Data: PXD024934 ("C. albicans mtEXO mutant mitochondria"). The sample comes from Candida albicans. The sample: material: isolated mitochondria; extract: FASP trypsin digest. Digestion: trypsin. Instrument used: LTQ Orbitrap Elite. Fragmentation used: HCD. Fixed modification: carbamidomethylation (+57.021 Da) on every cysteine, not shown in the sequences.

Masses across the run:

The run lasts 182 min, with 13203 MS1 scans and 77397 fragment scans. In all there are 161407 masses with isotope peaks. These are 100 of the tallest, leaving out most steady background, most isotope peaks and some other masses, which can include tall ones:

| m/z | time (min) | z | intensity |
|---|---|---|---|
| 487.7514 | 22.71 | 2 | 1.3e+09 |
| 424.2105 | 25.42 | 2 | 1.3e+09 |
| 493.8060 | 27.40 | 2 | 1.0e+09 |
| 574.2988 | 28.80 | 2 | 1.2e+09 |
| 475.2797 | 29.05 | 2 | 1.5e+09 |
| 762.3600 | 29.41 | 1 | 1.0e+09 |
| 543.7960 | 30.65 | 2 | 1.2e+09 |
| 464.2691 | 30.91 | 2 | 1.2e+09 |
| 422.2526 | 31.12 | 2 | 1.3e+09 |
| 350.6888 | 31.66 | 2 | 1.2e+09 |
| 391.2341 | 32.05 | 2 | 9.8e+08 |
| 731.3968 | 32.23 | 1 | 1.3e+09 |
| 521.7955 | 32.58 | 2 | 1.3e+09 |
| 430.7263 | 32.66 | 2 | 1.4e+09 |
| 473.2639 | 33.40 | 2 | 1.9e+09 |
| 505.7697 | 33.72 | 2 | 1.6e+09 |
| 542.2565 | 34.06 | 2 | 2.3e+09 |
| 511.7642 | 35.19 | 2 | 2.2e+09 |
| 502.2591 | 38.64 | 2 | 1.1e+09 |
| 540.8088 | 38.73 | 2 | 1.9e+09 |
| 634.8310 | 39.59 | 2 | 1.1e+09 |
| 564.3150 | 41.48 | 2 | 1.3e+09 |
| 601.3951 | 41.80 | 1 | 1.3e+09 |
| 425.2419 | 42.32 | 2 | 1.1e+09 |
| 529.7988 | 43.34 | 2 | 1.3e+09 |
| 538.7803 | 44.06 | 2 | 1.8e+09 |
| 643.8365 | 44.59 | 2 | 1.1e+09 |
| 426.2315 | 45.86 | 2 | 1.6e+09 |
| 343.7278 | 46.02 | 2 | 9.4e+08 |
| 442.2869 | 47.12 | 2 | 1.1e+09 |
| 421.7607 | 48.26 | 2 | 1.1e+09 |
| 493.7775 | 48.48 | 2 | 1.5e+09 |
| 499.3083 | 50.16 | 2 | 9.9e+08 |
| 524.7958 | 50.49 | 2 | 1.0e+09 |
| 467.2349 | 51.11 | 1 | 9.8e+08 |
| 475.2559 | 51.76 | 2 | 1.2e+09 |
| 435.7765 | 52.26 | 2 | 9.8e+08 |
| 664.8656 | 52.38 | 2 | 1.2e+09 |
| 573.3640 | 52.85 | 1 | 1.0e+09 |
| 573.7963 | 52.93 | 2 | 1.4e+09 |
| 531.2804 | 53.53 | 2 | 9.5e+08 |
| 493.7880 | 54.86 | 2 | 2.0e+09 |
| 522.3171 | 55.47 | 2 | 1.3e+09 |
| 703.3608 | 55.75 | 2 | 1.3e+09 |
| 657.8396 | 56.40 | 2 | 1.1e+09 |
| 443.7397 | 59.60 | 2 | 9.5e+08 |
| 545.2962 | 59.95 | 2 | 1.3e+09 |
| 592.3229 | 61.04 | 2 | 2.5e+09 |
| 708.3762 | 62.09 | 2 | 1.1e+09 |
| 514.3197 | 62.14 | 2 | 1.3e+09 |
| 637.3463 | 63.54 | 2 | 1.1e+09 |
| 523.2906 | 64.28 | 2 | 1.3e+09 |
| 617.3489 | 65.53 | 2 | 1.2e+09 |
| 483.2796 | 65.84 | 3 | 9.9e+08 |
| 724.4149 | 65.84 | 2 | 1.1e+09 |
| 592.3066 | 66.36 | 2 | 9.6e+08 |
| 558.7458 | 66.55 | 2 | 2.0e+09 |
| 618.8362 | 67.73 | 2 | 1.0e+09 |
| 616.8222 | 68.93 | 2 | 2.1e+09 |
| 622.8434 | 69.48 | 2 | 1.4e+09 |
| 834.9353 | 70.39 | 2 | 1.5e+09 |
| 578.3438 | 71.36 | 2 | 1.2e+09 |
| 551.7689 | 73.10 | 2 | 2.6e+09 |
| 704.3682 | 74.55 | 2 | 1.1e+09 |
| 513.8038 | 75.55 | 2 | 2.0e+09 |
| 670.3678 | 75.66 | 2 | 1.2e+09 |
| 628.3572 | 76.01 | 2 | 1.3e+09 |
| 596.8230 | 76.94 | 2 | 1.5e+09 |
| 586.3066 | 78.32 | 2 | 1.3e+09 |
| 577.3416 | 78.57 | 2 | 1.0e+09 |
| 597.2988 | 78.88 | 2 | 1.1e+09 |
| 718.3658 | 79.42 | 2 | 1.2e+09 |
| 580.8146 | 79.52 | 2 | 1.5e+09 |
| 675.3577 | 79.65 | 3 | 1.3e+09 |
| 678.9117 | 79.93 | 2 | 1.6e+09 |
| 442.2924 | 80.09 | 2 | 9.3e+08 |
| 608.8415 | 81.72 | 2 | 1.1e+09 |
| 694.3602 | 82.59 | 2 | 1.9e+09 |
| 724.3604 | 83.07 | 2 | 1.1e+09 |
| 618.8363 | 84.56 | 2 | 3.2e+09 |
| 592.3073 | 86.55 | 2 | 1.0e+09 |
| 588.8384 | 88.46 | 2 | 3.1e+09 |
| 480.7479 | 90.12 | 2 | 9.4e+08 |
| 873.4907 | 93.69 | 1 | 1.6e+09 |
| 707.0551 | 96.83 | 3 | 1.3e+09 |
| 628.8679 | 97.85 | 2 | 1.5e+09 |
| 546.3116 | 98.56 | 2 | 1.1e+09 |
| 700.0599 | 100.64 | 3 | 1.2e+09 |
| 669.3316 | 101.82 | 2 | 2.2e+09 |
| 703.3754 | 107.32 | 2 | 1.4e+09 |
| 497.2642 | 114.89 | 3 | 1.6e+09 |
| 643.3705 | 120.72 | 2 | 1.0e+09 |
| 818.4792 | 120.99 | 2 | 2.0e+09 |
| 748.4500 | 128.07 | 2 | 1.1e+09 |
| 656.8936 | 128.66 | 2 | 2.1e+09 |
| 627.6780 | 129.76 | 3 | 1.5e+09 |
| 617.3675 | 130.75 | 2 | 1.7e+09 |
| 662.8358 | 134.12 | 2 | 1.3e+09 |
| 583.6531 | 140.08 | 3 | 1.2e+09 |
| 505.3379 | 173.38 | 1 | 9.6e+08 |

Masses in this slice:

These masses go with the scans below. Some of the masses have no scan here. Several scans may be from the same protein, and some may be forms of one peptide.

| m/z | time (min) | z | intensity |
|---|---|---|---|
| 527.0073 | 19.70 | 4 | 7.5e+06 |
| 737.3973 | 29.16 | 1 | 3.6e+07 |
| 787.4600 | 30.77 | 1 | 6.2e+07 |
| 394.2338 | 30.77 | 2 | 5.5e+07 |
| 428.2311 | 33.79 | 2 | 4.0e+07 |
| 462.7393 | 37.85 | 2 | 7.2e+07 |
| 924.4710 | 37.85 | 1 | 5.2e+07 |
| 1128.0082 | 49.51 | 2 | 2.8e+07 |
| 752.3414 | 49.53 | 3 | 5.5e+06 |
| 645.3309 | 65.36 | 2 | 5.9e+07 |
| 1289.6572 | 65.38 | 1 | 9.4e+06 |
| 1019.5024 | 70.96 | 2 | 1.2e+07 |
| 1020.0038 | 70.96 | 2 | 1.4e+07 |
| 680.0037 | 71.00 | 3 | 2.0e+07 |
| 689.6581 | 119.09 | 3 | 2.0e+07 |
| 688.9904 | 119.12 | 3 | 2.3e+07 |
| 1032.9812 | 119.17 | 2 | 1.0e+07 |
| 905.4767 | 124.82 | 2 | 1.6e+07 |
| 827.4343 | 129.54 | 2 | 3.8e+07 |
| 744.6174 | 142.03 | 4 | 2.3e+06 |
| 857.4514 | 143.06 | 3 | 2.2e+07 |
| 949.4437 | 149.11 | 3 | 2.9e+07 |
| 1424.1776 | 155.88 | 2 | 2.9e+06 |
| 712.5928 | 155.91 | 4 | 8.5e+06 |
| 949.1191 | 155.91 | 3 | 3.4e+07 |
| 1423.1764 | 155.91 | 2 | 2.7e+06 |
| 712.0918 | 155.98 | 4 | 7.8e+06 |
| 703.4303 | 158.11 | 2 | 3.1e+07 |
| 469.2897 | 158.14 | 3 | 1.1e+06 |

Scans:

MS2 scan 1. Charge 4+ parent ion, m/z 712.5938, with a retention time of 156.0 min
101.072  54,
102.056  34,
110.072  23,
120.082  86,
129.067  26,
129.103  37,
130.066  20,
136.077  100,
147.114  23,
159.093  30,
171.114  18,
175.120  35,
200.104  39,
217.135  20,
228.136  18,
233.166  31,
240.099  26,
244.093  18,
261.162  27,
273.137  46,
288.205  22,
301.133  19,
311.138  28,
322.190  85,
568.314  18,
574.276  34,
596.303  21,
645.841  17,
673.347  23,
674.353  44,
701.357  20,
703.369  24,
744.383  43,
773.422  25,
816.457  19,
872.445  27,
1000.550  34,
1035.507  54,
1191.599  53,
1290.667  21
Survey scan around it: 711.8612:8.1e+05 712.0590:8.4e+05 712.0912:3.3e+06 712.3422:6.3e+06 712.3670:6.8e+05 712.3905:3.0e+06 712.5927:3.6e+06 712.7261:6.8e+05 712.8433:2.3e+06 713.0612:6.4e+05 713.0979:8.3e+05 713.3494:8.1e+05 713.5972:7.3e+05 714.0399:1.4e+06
Peaks accounted for:
- 175.120: y1
- 322.190: y2
- 574.276: y4
- 673.347: y5
- 744.383: y6
- 872.445: y7
- 1035.507: y8
- 1191.599: y10
- 596.303: y10 2+
- 1290.667: y11
- 645.841: y11 2+
- 301.133: b2
- 701.357: y12-NH3 2+
- 273.137: a2
- 171.114: int. GL
- 200.104: int. QA
- 228.136: int. QV
- 244.093: int. DQ
- 101.072: imm Q
- 102.056: imm E
- 110.072: imm H
- 120.082: imm F
- 136.077: imm Y
- 159.093: imm W
- 674.353: y5 M+1
Putative IDs:
1. NWGNDVDQGLEQAQVGVYQAVHDFR with an M+2 precursor (0.85)

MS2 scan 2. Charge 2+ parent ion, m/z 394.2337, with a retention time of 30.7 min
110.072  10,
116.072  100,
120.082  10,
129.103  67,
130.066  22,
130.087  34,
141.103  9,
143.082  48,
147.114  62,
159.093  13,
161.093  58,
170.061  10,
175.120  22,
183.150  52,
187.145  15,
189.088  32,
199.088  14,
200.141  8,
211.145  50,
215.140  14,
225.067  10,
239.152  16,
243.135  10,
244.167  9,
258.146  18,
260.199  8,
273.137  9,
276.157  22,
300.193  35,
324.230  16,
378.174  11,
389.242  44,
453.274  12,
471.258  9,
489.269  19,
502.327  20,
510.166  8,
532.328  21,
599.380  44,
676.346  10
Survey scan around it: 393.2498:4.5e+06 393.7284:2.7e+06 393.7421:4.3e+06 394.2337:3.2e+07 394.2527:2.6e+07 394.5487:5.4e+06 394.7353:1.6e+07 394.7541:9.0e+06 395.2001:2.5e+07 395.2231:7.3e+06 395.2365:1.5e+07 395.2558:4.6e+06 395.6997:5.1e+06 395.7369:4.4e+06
Peaks accounted for:
- 147.114: y1
- 276.157: y2
- 389.242: y3
- 502.327: y4
- 599.380: y5
- 300.193: y5 2+
- 189.088: b2
- 129.103: y1-H2O
- 130.087: y1-NH3
- 161.093: a2
- 258.146: a3
- 324.230: int. PIL
- 453.274: int. PILE
Putative IDs:
1. STPILEK (0.99)

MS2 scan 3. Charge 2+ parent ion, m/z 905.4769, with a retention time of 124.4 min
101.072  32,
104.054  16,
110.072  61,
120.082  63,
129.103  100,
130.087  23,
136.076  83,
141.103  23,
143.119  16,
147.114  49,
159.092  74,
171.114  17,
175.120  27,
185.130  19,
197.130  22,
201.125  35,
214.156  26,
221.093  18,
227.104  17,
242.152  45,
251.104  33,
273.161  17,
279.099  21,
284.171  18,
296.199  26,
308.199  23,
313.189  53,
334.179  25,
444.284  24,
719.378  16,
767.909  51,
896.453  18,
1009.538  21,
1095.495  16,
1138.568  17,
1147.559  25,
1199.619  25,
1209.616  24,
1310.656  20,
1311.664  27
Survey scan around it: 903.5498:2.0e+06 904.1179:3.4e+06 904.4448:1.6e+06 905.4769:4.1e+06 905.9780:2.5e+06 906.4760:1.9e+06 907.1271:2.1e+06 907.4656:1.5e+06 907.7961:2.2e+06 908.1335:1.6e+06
Peaks accounted for:
- 147.114: y1
- 896.453: y8
- 1009.538: y9
- 1209.616: y11
- 1310.656: y12
- 201.125: b2
- 129.103: y1-H2O
- 130.087: y1-NH3
- 296.199: b3-H2O
- 101.072: imm Q
- 120.082: imm F
- 159.092: imm W
- 1311.664: y12 M+1
Putative IDs:
1. LSIWTAELNTQTSAFK (0.90)

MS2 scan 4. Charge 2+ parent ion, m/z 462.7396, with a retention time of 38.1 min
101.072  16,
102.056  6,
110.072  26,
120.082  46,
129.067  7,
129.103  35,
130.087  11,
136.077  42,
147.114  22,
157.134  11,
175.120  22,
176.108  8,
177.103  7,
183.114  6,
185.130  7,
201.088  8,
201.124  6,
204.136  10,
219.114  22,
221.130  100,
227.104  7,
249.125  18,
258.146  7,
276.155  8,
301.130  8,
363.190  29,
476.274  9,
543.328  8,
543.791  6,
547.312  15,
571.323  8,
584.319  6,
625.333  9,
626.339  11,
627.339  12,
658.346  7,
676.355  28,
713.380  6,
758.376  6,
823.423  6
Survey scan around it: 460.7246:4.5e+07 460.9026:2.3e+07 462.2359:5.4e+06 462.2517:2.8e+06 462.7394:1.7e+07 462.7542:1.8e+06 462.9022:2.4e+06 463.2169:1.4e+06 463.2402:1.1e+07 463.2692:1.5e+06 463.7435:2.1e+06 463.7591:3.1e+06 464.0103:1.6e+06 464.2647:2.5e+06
Peaks accounted for:
- 147.114: y1
- 276.155: y2
- 363.190: y3
- 476.274: y4
- 547.312: y5
- 676.355: y6
- 823.423: y7
- 249.125: b2
- 129.103: y1-H2O
- 130.087: y1-NH3
- 258.146: y2-H2O
- 658.346: y6-H2O
- 221.130: a2
- 157.134: int. AI-CO
- 183.114: int. IS-H2O
- 185.130: int. AI
- 201.088: int. EA
- 201.124: int. IS
- 102.056: imm E
- 120.082: imm F
Putative IDs:
1. TFEAISEK (0.99)

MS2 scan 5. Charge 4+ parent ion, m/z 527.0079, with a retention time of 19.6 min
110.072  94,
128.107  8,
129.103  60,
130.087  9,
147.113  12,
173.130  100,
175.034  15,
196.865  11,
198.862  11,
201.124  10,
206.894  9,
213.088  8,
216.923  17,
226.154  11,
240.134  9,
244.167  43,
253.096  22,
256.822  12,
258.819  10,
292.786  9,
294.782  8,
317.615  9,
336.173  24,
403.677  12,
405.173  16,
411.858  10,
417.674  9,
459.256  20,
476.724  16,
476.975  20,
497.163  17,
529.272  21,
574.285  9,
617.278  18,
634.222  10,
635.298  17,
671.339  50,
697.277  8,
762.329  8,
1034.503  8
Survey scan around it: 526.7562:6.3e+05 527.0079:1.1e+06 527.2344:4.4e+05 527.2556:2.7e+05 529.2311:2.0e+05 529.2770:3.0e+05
Peaks accounted for: nothing assigned
Putative IDs: unidentified

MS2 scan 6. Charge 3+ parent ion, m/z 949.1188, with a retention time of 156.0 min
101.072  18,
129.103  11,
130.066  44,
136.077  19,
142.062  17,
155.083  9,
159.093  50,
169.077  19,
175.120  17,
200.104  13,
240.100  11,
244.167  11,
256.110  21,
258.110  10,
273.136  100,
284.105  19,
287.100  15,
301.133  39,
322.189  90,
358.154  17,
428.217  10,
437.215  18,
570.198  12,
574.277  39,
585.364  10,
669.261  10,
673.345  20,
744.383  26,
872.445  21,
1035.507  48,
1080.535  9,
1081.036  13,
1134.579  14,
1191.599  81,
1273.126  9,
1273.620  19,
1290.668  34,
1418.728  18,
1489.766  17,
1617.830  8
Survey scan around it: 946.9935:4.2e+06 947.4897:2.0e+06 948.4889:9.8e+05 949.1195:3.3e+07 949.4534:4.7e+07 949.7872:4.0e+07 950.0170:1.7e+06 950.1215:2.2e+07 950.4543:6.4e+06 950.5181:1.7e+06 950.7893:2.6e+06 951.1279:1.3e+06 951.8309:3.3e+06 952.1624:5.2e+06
Peaks accounted for:
- 175.120: y1
- 322.189: y2
- 437.215: y3
- 574.277: y4
- 673.345: y5
- 744.383: y6
- 872.445: y7
- 1035.507: y8
- 1134.579: y9
- 1191.599: y10
- 1290.668: y11
- 1418.728: y12
- 1489.766: y13
- 1617.830: y14
- 1080.535: y19 2+
- 1273.126: y23 2+
- 301.133: b2
- 358.154: b3
- 428.217: y7-NH3 2+
- 284.105: b2-NH3
- 570.198: b5-NH3
- 669.261: b6-NH3
- 273.136: a2
- 200.104: int. QA
- 240.100: int. EQ-H2O
- 258.110: int. EQ
- 287.100: int. GND
- 101.072: imm Q
- 136.077: imm Y
- 159.093: imm W
- 1081.036: y19 2+ M+1
- 1273.620: y23 2+ M+1
Putative IDs:
1. NWGNDVDQGLEQAQVGVYQAVHDFR (0.99)

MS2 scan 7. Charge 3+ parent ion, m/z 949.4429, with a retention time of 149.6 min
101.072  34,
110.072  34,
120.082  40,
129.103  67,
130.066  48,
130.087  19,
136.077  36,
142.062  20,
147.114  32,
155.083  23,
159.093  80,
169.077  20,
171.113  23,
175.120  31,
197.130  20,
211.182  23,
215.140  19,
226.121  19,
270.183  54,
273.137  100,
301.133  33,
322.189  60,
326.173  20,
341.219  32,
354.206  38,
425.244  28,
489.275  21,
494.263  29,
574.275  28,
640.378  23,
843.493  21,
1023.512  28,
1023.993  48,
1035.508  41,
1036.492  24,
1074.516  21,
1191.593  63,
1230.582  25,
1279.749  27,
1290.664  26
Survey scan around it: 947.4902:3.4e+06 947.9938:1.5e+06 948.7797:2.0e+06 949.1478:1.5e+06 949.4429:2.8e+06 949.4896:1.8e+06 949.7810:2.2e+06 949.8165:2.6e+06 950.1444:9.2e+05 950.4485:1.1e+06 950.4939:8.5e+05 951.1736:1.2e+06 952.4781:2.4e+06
Peaks accounted for:
- 175.120: y1
- 322.189: y2
- 574.275: y4
- 1035.508: y8
- 1191.593: y10
- 1290.664: y11
- 1023.512: y18 2+
- 301.133: b2
- 273.137: a2
- 171.113: int. GL
- 101.072: imm Q
- 110.072: imm H
- 120.082: imm F
- 136.077: imm Y
- 159.093: imm W
Putative IDs:
1. NWGNDVDQGLEQ(+0.98)AQVGVYQAVHDFR (0.30)
2. NWGNDVDQ(+0.98)GLEQAQVGVYQAVHDFR (0.25)
3. NWGNDVDQGLEQAQ(+0.98)VGVYQAVHDFR (0.20)
4. NWGN(+0.98)DVDQGLEQAQVGVYQAVHDFR (0.10)
The site of the modification is ambiguous.

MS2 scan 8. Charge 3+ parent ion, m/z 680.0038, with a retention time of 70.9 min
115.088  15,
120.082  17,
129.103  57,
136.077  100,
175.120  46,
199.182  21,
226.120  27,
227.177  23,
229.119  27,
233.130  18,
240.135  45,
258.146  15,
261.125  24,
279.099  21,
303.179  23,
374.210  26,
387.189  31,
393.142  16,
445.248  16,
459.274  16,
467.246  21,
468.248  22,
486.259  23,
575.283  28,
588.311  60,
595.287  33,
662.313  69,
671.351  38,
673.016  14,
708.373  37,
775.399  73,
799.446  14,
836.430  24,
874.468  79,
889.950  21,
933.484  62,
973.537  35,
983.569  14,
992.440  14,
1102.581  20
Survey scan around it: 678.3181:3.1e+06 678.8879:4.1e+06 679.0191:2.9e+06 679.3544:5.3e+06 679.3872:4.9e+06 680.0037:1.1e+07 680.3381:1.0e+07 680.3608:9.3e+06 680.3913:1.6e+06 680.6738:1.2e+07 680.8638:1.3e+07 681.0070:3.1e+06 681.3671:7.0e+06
Peaks accounted for:
- 175.120: y1
- 303.179: y2
- 595.287: y4
- 708.373: y5
- 836.430: y6
- 933.484: y7
- 467.246: y7 2+
- 279.099: b2
- 393.142: b3
- 992.440: b8
- 387.189: int. EKE
- 486.259: int. VEKE
- 136.077: imm Y
Putative IDs:
1. YDNVEKENLPQLYEQR (0.99)

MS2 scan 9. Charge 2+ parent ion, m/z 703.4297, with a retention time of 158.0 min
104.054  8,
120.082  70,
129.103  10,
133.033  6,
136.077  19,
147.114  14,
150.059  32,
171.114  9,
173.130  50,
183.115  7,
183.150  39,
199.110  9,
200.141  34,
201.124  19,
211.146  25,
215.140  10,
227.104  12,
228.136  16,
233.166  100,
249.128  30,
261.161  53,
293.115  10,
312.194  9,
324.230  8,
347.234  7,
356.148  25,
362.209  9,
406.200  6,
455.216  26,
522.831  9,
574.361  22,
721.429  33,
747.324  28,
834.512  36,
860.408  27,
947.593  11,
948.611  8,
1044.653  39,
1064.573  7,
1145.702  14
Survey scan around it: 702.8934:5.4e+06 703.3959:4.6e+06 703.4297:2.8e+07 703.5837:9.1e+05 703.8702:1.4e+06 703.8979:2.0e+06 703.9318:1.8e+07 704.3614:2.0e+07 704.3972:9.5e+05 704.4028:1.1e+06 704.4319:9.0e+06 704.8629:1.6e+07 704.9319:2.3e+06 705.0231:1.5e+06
Peaks accounted for:
- 147.114: y1
- 347.234: y3
- 574.361: y6
- 721.429: y7
- 834.512: y8
- 947.593: y9
- 1044.653: y10
- 522.831: y10 2+
- 1145.702: y11
- 261.161: b2
- 362.209: b3
- 129.103: y1-H2O
- 233.166: a2
- 171.114: int. GL
- 173.130: int. LS-CO
- 183.115: int. LS-H2O
- 183.150: int. PI-CO
- 199.110: int. TP
- 201.124: int. LS
- 211.146: int. PI
- 215.140: int. IT
- 228.136: int. GGL
- 312.194: int. ITP
- 324.230: int. PIL
- 120.082: imm F
Putative IDs:
1. FITPILFGGLSLK (0.99)

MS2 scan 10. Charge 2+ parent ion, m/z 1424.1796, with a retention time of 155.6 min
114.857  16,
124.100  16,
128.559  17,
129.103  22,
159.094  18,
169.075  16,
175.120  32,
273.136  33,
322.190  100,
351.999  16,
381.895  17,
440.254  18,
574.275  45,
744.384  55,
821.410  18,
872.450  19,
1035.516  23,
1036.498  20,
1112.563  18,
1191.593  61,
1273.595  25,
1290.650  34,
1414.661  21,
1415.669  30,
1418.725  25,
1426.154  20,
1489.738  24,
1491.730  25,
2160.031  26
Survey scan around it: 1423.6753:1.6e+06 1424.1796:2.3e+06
Peaks accounted for:
- 175.120: y1
- 322.190: y2
- 574.275: y4
- 744.384: y6
- 872.450: y7
- 1035.516: y8
- 1191.593: y10
- 1290.650: y11
- 1418.725: y12
- 1489.738: y13
- 2160.031: y19
- 273.136: a2
- 1414.661: parent-NH3 2+
- 159.094: imm W
Putative IDs:
1. NWGNDVDQGLEQAQVGVYQAVHDFR with an M+2 precursor (0.85)

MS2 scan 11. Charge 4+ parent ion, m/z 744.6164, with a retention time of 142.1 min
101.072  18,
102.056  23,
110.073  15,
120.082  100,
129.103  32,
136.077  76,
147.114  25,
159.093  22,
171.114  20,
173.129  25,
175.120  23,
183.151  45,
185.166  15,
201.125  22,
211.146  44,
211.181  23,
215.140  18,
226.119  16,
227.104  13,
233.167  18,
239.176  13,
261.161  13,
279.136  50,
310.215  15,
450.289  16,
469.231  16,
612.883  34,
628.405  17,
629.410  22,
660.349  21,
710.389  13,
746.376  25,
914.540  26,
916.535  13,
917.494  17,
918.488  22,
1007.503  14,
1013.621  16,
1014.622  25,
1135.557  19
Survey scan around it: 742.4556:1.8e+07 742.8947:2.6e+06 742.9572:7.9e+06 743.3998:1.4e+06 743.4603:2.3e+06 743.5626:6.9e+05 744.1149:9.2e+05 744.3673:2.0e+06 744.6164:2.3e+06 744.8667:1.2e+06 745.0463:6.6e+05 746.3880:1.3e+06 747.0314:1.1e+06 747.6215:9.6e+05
Peaks accounted for: nothing assigned
Putative IDs: no peptide assigned

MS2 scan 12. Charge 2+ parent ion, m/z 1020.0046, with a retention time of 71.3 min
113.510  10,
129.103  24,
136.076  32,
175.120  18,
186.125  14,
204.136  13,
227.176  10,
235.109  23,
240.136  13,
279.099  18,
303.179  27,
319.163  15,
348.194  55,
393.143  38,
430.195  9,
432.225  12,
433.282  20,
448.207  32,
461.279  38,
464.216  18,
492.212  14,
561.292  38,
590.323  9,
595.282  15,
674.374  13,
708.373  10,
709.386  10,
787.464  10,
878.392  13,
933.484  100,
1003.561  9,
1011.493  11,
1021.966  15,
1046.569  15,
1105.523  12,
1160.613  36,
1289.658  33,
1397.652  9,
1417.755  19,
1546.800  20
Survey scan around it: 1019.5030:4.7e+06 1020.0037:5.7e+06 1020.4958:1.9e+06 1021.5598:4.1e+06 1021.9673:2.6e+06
Peaks accounted for:
- 175.120: y1
- 303.179: y2
- 432.225: y3
- 595.282: y4
- 708.373: y5
- 933.484: y7
- 1046.569: y8
- 1160.613: y9
- 1289.658: y10
- 1417.755: y11
- 709.386: y11 2+
- 1546.800: y12
- 279.099: b2
- 393.143: b3
- 492.212: b4
- 878.392: b7
- 1105.523: b9
- 464.216: a4
- 136.076: imm Y
Putative IDs:
1. YDNVEKENLPQLYEQR with an M+1 precursor (0.99)

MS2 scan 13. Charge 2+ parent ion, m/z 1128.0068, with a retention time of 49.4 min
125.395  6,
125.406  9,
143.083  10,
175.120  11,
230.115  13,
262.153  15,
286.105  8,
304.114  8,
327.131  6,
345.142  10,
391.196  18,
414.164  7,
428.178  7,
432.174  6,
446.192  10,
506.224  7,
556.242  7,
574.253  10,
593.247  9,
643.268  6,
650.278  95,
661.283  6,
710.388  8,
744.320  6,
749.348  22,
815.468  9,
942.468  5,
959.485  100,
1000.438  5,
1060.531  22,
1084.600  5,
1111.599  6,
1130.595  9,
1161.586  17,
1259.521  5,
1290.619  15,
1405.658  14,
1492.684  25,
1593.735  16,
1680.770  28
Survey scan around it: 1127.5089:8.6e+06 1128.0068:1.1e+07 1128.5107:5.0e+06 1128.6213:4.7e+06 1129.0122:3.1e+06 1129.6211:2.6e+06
Peaks accounted for:
- 175.120: y1
- 262.153: y2
- 391.196: y3
- 506.224: y4
- 650.278: y6
- 749.348: y7
- 959.485: y9
- 1060.531: y10
- 1161.586: y11
- 1290.619: y12
- 1405.658: y13
- 1492.684: y14
- 1593.735: y15
- 1680.770: y16
- 143.083: b2
- 230.115: b3
- 345.142: b4
- 446.192: b5
- 574.253: b6
- 661.283: b7
- 327.131: b4-H2O
- 428.178: b5-H2O
- 556.242: b6-H2O
- 643.268: b7-H2O
- 744.320: b8-H2O
- 286.105: int. SDT-H2O
- 304.114: int. SDT
- 432.174: int. SDTQ
Putative IDs:
1. AASDTQSTSDETTPLVGSDESR with an M+1 precursor (0.99)

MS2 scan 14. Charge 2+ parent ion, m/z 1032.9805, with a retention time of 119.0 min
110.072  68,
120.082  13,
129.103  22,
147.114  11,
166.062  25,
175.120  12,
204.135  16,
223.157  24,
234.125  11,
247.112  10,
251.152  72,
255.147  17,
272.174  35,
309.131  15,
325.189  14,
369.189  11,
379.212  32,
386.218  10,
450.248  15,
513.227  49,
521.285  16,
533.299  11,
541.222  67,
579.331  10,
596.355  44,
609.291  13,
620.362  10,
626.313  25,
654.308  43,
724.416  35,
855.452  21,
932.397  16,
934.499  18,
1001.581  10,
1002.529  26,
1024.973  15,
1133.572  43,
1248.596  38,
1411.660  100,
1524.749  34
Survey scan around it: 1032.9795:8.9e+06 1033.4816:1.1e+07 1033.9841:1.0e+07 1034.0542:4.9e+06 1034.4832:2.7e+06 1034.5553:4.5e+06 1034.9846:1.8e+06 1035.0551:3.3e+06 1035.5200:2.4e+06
Peaks accounted for:
- 175.120: y1
- 272.174: y2
- 386.218: y3
- 596.355: y5
- 724.416: y7
- 855.452: y8
- 1002.529: y9
- 1133.572: y10
- 1248.596: y11
- 1411.660: y12
- 1524.749: y13
- 541.222: b5
- 654.308: b6
- 932.397: b8
- 255.147: y2-NH3
- 369.189: y3-NH3
- 579.331: y5-NH3
- 513.227: a5
- 626.313: a6
- 223.157: int. HI-CO
- 251.152: int. HI
- 309.131: int. GNH
- 325.189: int. PLN
- 110.072: imm H
- 120.082: imm F
Putative IDs:
1. MTGNHIYDMFMGAPLNPR (0.99)

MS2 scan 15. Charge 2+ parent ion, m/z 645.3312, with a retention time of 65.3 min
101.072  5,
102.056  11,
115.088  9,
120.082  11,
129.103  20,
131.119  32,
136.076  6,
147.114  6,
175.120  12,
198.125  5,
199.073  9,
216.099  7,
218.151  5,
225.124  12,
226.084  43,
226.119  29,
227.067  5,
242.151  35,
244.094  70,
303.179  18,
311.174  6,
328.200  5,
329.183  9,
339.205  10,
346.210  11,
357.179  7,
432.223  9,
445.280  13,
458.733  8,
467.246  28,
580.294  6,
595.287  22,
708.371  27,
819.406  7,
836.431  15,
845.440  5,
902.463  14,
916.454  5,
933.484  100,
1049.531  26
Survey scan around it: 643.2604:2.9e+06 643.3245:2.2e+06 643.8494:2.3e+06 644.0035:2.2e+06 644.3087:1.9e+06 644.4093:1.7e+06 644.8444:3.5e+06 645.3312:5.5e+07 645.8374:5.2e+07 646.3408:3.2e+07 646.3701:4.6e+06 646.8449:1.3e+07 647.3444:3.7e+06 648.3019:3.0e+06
Compared with scan 8, this peptide measures about 748.34 Da lighter. Shared peaks include scan 8's y1, y2, y4, y5, y6, y7 and y7 2+. Moved by the same mass: scan 8's b8 to 244.094 (b2 here).
Peaks accounted for:
- 175.120: y1
- 303.179: y2
- 432.223: y3
- 595.287: y4
- 708.371: y5
- 836.431: y6
- 933.484: y7
- 467.246: y7 2+
- 244.094: b2
- 357.179: b3
- 819.406: y6-NH3
- 916.454: y7-NH3
- 458.733: y7-NH3 2+
- 226.084: b2-H2O
- 227.067: b2-NH3
- 102.056: a1
- 216.099: a2
- 329.183: a3
- 198.125: int. PQ-CO
- 226.119: int. PQ
- 339.205: int. LPQ
- 101.072: imm Q
- 136.076: imm Y
Putative IDs:
1. ENLPQLYEQR (0.99)
Another precursor seems to contribute: IQFGGDEVVQAK [z=2] - y1 147.114, y2 218.151, b2 242.151, y3 346.210, y4 445.280, y8 845.440, y9 902.463, y10 1049.531

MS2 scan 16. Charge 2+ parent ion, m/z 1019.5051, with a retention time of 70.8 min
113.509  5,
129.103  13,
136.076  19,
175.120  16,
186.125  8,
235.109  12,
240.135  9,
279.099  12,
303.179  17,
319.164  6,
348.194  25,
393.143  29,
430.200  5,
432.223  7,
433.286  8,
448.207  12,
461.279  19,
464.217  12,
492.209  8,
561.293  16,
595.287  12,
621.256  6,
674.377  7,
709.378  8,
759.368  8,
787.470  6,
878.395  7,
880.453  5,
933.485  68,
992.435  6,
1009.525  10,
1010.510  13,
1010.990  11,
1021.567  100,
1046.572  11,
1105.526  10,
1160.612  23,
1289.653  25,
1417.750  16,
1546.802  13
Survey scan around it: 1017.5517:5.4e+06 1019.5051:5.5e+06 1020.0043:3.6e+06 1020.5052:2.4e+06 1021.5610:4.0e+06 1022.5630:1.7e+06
Same neutral mass as scan 8, at another charge and at about the same time. Recurring here: scan 8's b2, b3, b8, y1, y2, y4 and y7.
Peaks accounted for:
- 175.120: y1
- 303.179: y2
- 432.223: y3
- 595.287: y4
- 933.485: y7
- 1046.572: y8
- 1160.612: y9
- 1289.653: y10
- 1417.750: y11
- 709.378: y11 2+
- 1546.802: y12
- 880.453: y14 2+
- 279.099: b2
- 393.143: b3
- 492.209: b4
- 621.256: b5
- 878.395: b7
- 992.435: b8
- 1105.526: b9
- 464.217: a4
- 1010.990: parent-NH3 2+
- 759.368: int. PQLYEQ
- 136.076: imm Y
Putative IDs:
1. YDNVEKENLPQLYEQR (0.99)

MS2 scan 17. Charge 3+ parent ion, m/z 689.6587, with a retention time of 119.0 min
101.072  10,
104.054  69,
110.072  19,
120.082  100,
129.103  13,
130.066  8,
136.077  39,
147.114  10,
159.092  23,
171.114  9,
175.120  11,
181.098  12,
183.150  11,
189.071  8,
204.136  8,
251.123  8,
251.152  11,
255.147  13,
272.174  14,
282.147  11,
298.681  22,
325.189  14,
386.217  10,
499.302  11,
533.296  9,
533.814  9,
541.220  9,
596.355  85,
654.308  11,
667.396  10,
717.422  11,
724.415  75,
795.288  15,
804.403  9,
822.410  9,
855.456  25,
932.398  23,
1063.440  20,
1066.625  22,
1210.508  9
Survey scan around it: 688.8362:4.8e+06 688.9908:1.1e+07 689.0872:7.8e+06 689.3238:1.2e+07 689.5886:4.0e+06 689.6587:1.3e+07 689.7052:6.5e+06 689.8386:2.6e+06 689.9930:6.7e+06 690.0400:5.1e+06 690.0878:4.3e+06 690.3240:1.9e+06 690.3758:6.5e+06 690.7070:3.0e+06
Peaks accounted for:
- 175.120: y1
- 272.174: y2
- 386.217: y3
- 499.302: y4
- 596.355: y5
- 298.681: y5 2+
- 667.396: y6
- 724.415: y7
- 855.456: y8
- 541.220: b5
- 654.308: b6
- 932.398: b8
- 1063.440: b9
- 1210.508: b10
- 255.147: y2-NH3
- 189.071: int. MG
- 251.152: int. HI
- 325.189: int. PLN
- 104.054: imm M
- 110.072: imm H
- 120.082: imm F
- 136.077: imm Y
Putative IDs:
1. MTGNHIYDMFMGAPLNPR with an M+2 precursor (0.99)

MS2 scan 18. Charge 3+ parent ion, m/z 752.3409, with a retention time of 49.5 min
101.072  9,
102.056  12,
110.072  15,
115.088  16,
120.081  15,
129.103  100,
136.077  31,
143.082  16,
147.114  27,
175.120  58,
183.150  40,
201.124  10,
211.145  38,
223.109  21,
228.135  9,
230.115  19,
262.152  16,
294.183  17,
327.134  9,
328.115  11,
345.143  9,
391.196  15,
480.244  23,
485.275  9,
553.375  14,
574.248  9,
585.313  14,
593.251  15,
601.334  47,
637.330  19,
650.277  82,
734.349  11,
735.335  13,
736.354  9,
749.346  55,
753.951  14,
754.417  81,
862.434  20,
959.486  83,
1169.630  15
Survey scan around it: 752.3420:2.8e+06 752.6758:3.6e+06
Peaks accounted for:
- 175.120: y1
- 262.152: y2
- 391.196: y3
- 593.251: y5
- 650.277: y6
- 749.346: y7
- 862.434: y8
- 959.486: y9
- 480.244: y9 2+
- 143.082: b2
- 230.115: b3
- 345.143: b4
- 574.248: b6
- 327.134: b4-H2O
- 115.088: a2
- 183.150: int. PL-CO
- 211.145: int. PL
- 101.072: imm Q
- 102.056: imm E
Putative IDs:
1. AASDTQSTSDETTPLVGSDESR with an M+1 precursor (0.99)

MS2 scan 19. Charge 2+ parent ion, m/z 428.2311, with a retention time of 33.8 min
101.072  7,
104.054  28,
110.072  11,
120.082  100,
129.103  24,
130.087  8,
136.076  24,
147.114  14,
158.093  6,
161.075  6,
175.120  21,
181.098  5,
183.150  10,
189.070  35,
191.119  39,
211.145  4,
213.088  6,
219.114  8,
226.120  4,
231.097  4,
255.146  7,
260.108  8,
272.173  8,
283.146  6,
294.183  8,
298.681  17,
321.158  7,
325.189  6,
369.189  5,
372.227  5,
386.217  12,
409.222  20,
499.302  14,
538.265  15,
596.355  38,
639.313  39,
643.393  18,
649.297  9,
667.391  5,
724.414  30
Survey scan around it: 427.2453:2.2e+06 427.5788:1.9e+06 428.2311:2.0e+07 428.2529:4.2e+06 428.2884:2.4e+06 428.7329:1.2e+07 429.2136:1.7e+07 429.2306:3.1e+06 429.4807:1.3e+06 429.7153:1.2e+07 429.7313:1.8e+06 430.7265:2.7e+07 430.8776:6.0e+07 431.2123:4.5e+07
Relative to scan 14, the neutral mass is about 1209.50 Da lighter. Recurring here: scan 14's y1, y2, y3, y5 and y7.
Peaks accounted for:
- 175.120: y1
- 272.173: y2
- 386.217: y3
- 499.302: y4
- 596.355: y5
- 298.681: y5 2+
- 667.391: y6
- 724.414: y7
- 189.070: b2
- 260.108: b3
- 158.093: y1-NH3
- 255.146: y2-NH3
- 369.189: y3-NH3
- 161.075: a2
- 226.120: int. GAP
- 325.189: int. PLN
- 104.054: imm M
Putative IDs:
1. MGAPLNPR (0.99)

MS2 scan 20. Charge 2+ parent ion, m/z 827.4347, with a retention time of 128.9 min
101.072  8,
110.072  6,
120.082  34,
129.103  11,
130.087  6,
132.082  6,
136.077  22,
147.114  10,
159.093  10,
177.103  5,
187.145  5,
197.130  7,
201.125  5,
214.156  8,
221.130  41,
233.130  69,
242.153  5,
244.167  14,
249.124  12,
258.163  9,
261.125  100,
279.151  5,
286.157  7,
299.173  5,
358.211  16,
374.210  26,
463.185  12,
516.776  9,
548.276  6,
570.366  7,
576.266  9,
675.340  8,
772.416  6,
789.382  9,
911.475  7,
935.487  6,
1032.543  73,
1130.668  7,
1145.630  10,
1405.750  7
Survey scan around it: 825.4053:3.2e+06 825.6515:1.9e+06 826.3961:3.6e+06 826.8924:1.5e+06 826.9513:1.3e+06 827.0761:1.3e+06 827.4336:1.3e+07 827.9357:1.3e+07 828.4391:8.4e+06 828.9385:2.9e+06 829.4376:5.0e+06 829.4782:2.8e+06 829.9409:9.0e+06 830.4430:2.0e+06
Peaks accounted for:
- 147.114: y1
- 244.167: y2
- 358.211: y3
- 570.366: y5
- 772.416: y7
- 935.487: y8
- 1032.543: y9
- 516.776: y9 2+
- 1145.630: y10
- 1405.750: y12
- 249.124: b2
- 129.103: y1-H2O
- 130.087: y1-NH3
- 221.130: a2
- 233.130: int. PY-CO
- 261.125: int. PY
- 374.210: int. PYL
- 463.185: int. PYSD
- 576.266: int. PYSDL
- 675.340: int. PYSDLV
- 120.082: imm F
- 136.077: imm Y
Putative IDs:
1. TFPYLPYSDLVNPK (0.99)

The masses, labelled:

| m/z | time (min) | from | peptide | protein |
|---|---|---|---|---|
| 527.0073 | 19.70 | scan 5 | unlabelled | - |
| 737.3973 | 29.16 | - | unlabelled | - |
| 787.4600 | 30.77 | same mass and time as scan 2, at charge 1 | STPILEK | MICOS complex subunit (A0A1D8PF88) |
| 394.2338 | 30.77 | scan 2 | STPILEK | MICOS complex subunit (A0A1D8PF88) |
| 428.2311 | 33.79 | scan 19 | MGAPLNPR | ERG4 |
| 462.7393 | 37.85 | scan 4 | TFEAISEK | MICOS complex subunit (A0A1D8PF88) |
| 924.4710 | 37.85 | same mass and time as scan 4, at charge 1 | TFEAISEK | MICOS complex subunit (A0A1D8PF88) |
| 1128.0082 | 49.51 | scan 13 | AASDTQSTSDETTPLVGSDESR with an M+1 precursor | ERG4 |
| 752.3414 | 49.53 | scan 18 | AASDTQSTSDETTPLVGSDESR with an M+1 precursor | ERG4 |
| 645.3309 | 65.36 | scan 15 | ENLPQLYEQR | MICOS complex subunit (A0A1D8PF88) |
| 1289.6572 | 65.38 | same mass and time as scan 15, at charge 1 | ENLPQLYEQR | MICOS complex subunit (A0A1D8PF88) |
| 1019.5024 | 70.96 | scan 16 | YDNVEKENLPQLYEQR | MICOS complex subunit (A0A1D8PF88) |
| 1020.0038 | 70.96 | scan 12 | YDNVEKENLPQLYEQR with an M+1 precursor | MICOS complex subunit (A0A1D8PF88) |
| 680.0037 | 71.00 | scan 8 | YDNVEKENLPQLYEQR | MICOS complex subunit (A0A1D8PF88) |
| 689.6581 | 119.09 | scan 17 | MTGNHIYDMFMGAPLNPR with an M+2 precursor | ERG4 |
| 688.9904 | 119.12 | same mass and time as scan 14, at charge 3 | MTGNHIYDMFMGAPLNPR | ERG4 |
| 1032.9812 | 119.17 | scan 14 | MTGNHIYDMFMGAPLNPR | ERG4 |
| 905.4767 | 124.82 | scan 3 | LSIWTAELNTQTSAFK | MICOS complex subunit (A0A1D8PF88) |
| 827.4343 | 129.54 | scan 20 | TFPYLPYSDLVNPK | ERG4 |
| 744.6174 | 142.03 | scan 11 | unlabelled | - |
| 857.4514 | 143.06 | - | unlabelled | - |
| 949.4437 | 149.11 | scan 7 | NWGNDVDQGLEQ(+0.98)AQVGVYQAVHDFR (site uncertain) | MICOS complex subunit (A0A1D8PF88) |
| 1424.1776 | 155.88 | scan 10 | NWGNDVDQGLEQAQVGVYQAVHDFR with an M+2 precursor | MICOS complex subunit (A0A1D8PF88) |
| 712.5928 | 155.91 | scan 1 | NWGNDVDQGLEQAQVGVYQAVHDFR with an M+2 precursor | MICOS complex subunit (A0A1D8PF88) |
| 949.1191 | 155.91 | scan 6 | NWGNDVDQGLEQAQVGVYQAVHDFR | MICOS complex subunit (A0A1D8PF88) |
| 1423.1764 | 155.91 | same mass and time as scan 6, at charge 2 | NWGNDVDQGLEQAQVGVYQAVHDFR | MICOS complex subunit (A0A1D8PF88) |
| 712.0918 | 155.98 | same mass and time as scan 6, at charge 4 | NWGNDVDQGLEQAQVGVYQAVHDFR | MICOS complex subunit (A0A1D8PF88) |
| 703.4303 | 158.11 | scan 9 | FITPILFGGLSLK | MICOS complex subunit (A0A1D8PF88) |
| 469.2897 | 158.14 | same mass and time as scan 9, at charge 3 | FITPILFGGLSLK | MICOS complex subunit (A0A1D8PF88) |

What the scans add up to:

- Scans 1, 2, 3, 4, 6, 7, 8, 9, 10, 12, 15 and 16: 7 peptides of MICOS complex subunit (CAALFM_C111760CA, A0A1D8PF88). These scans cover residues 47-53, 66-81, 126-138, 144-167 and 176-200 of its 208 residues.
- Scans 13, 14, 17, 18, 19 and 20: 4 peptides of Delta(24(24(1)))-sterol reductase (ERG4, A0A1D8PJ25). These scans cover residues 2-23, 199-216 and 365-378 of its 469 residues.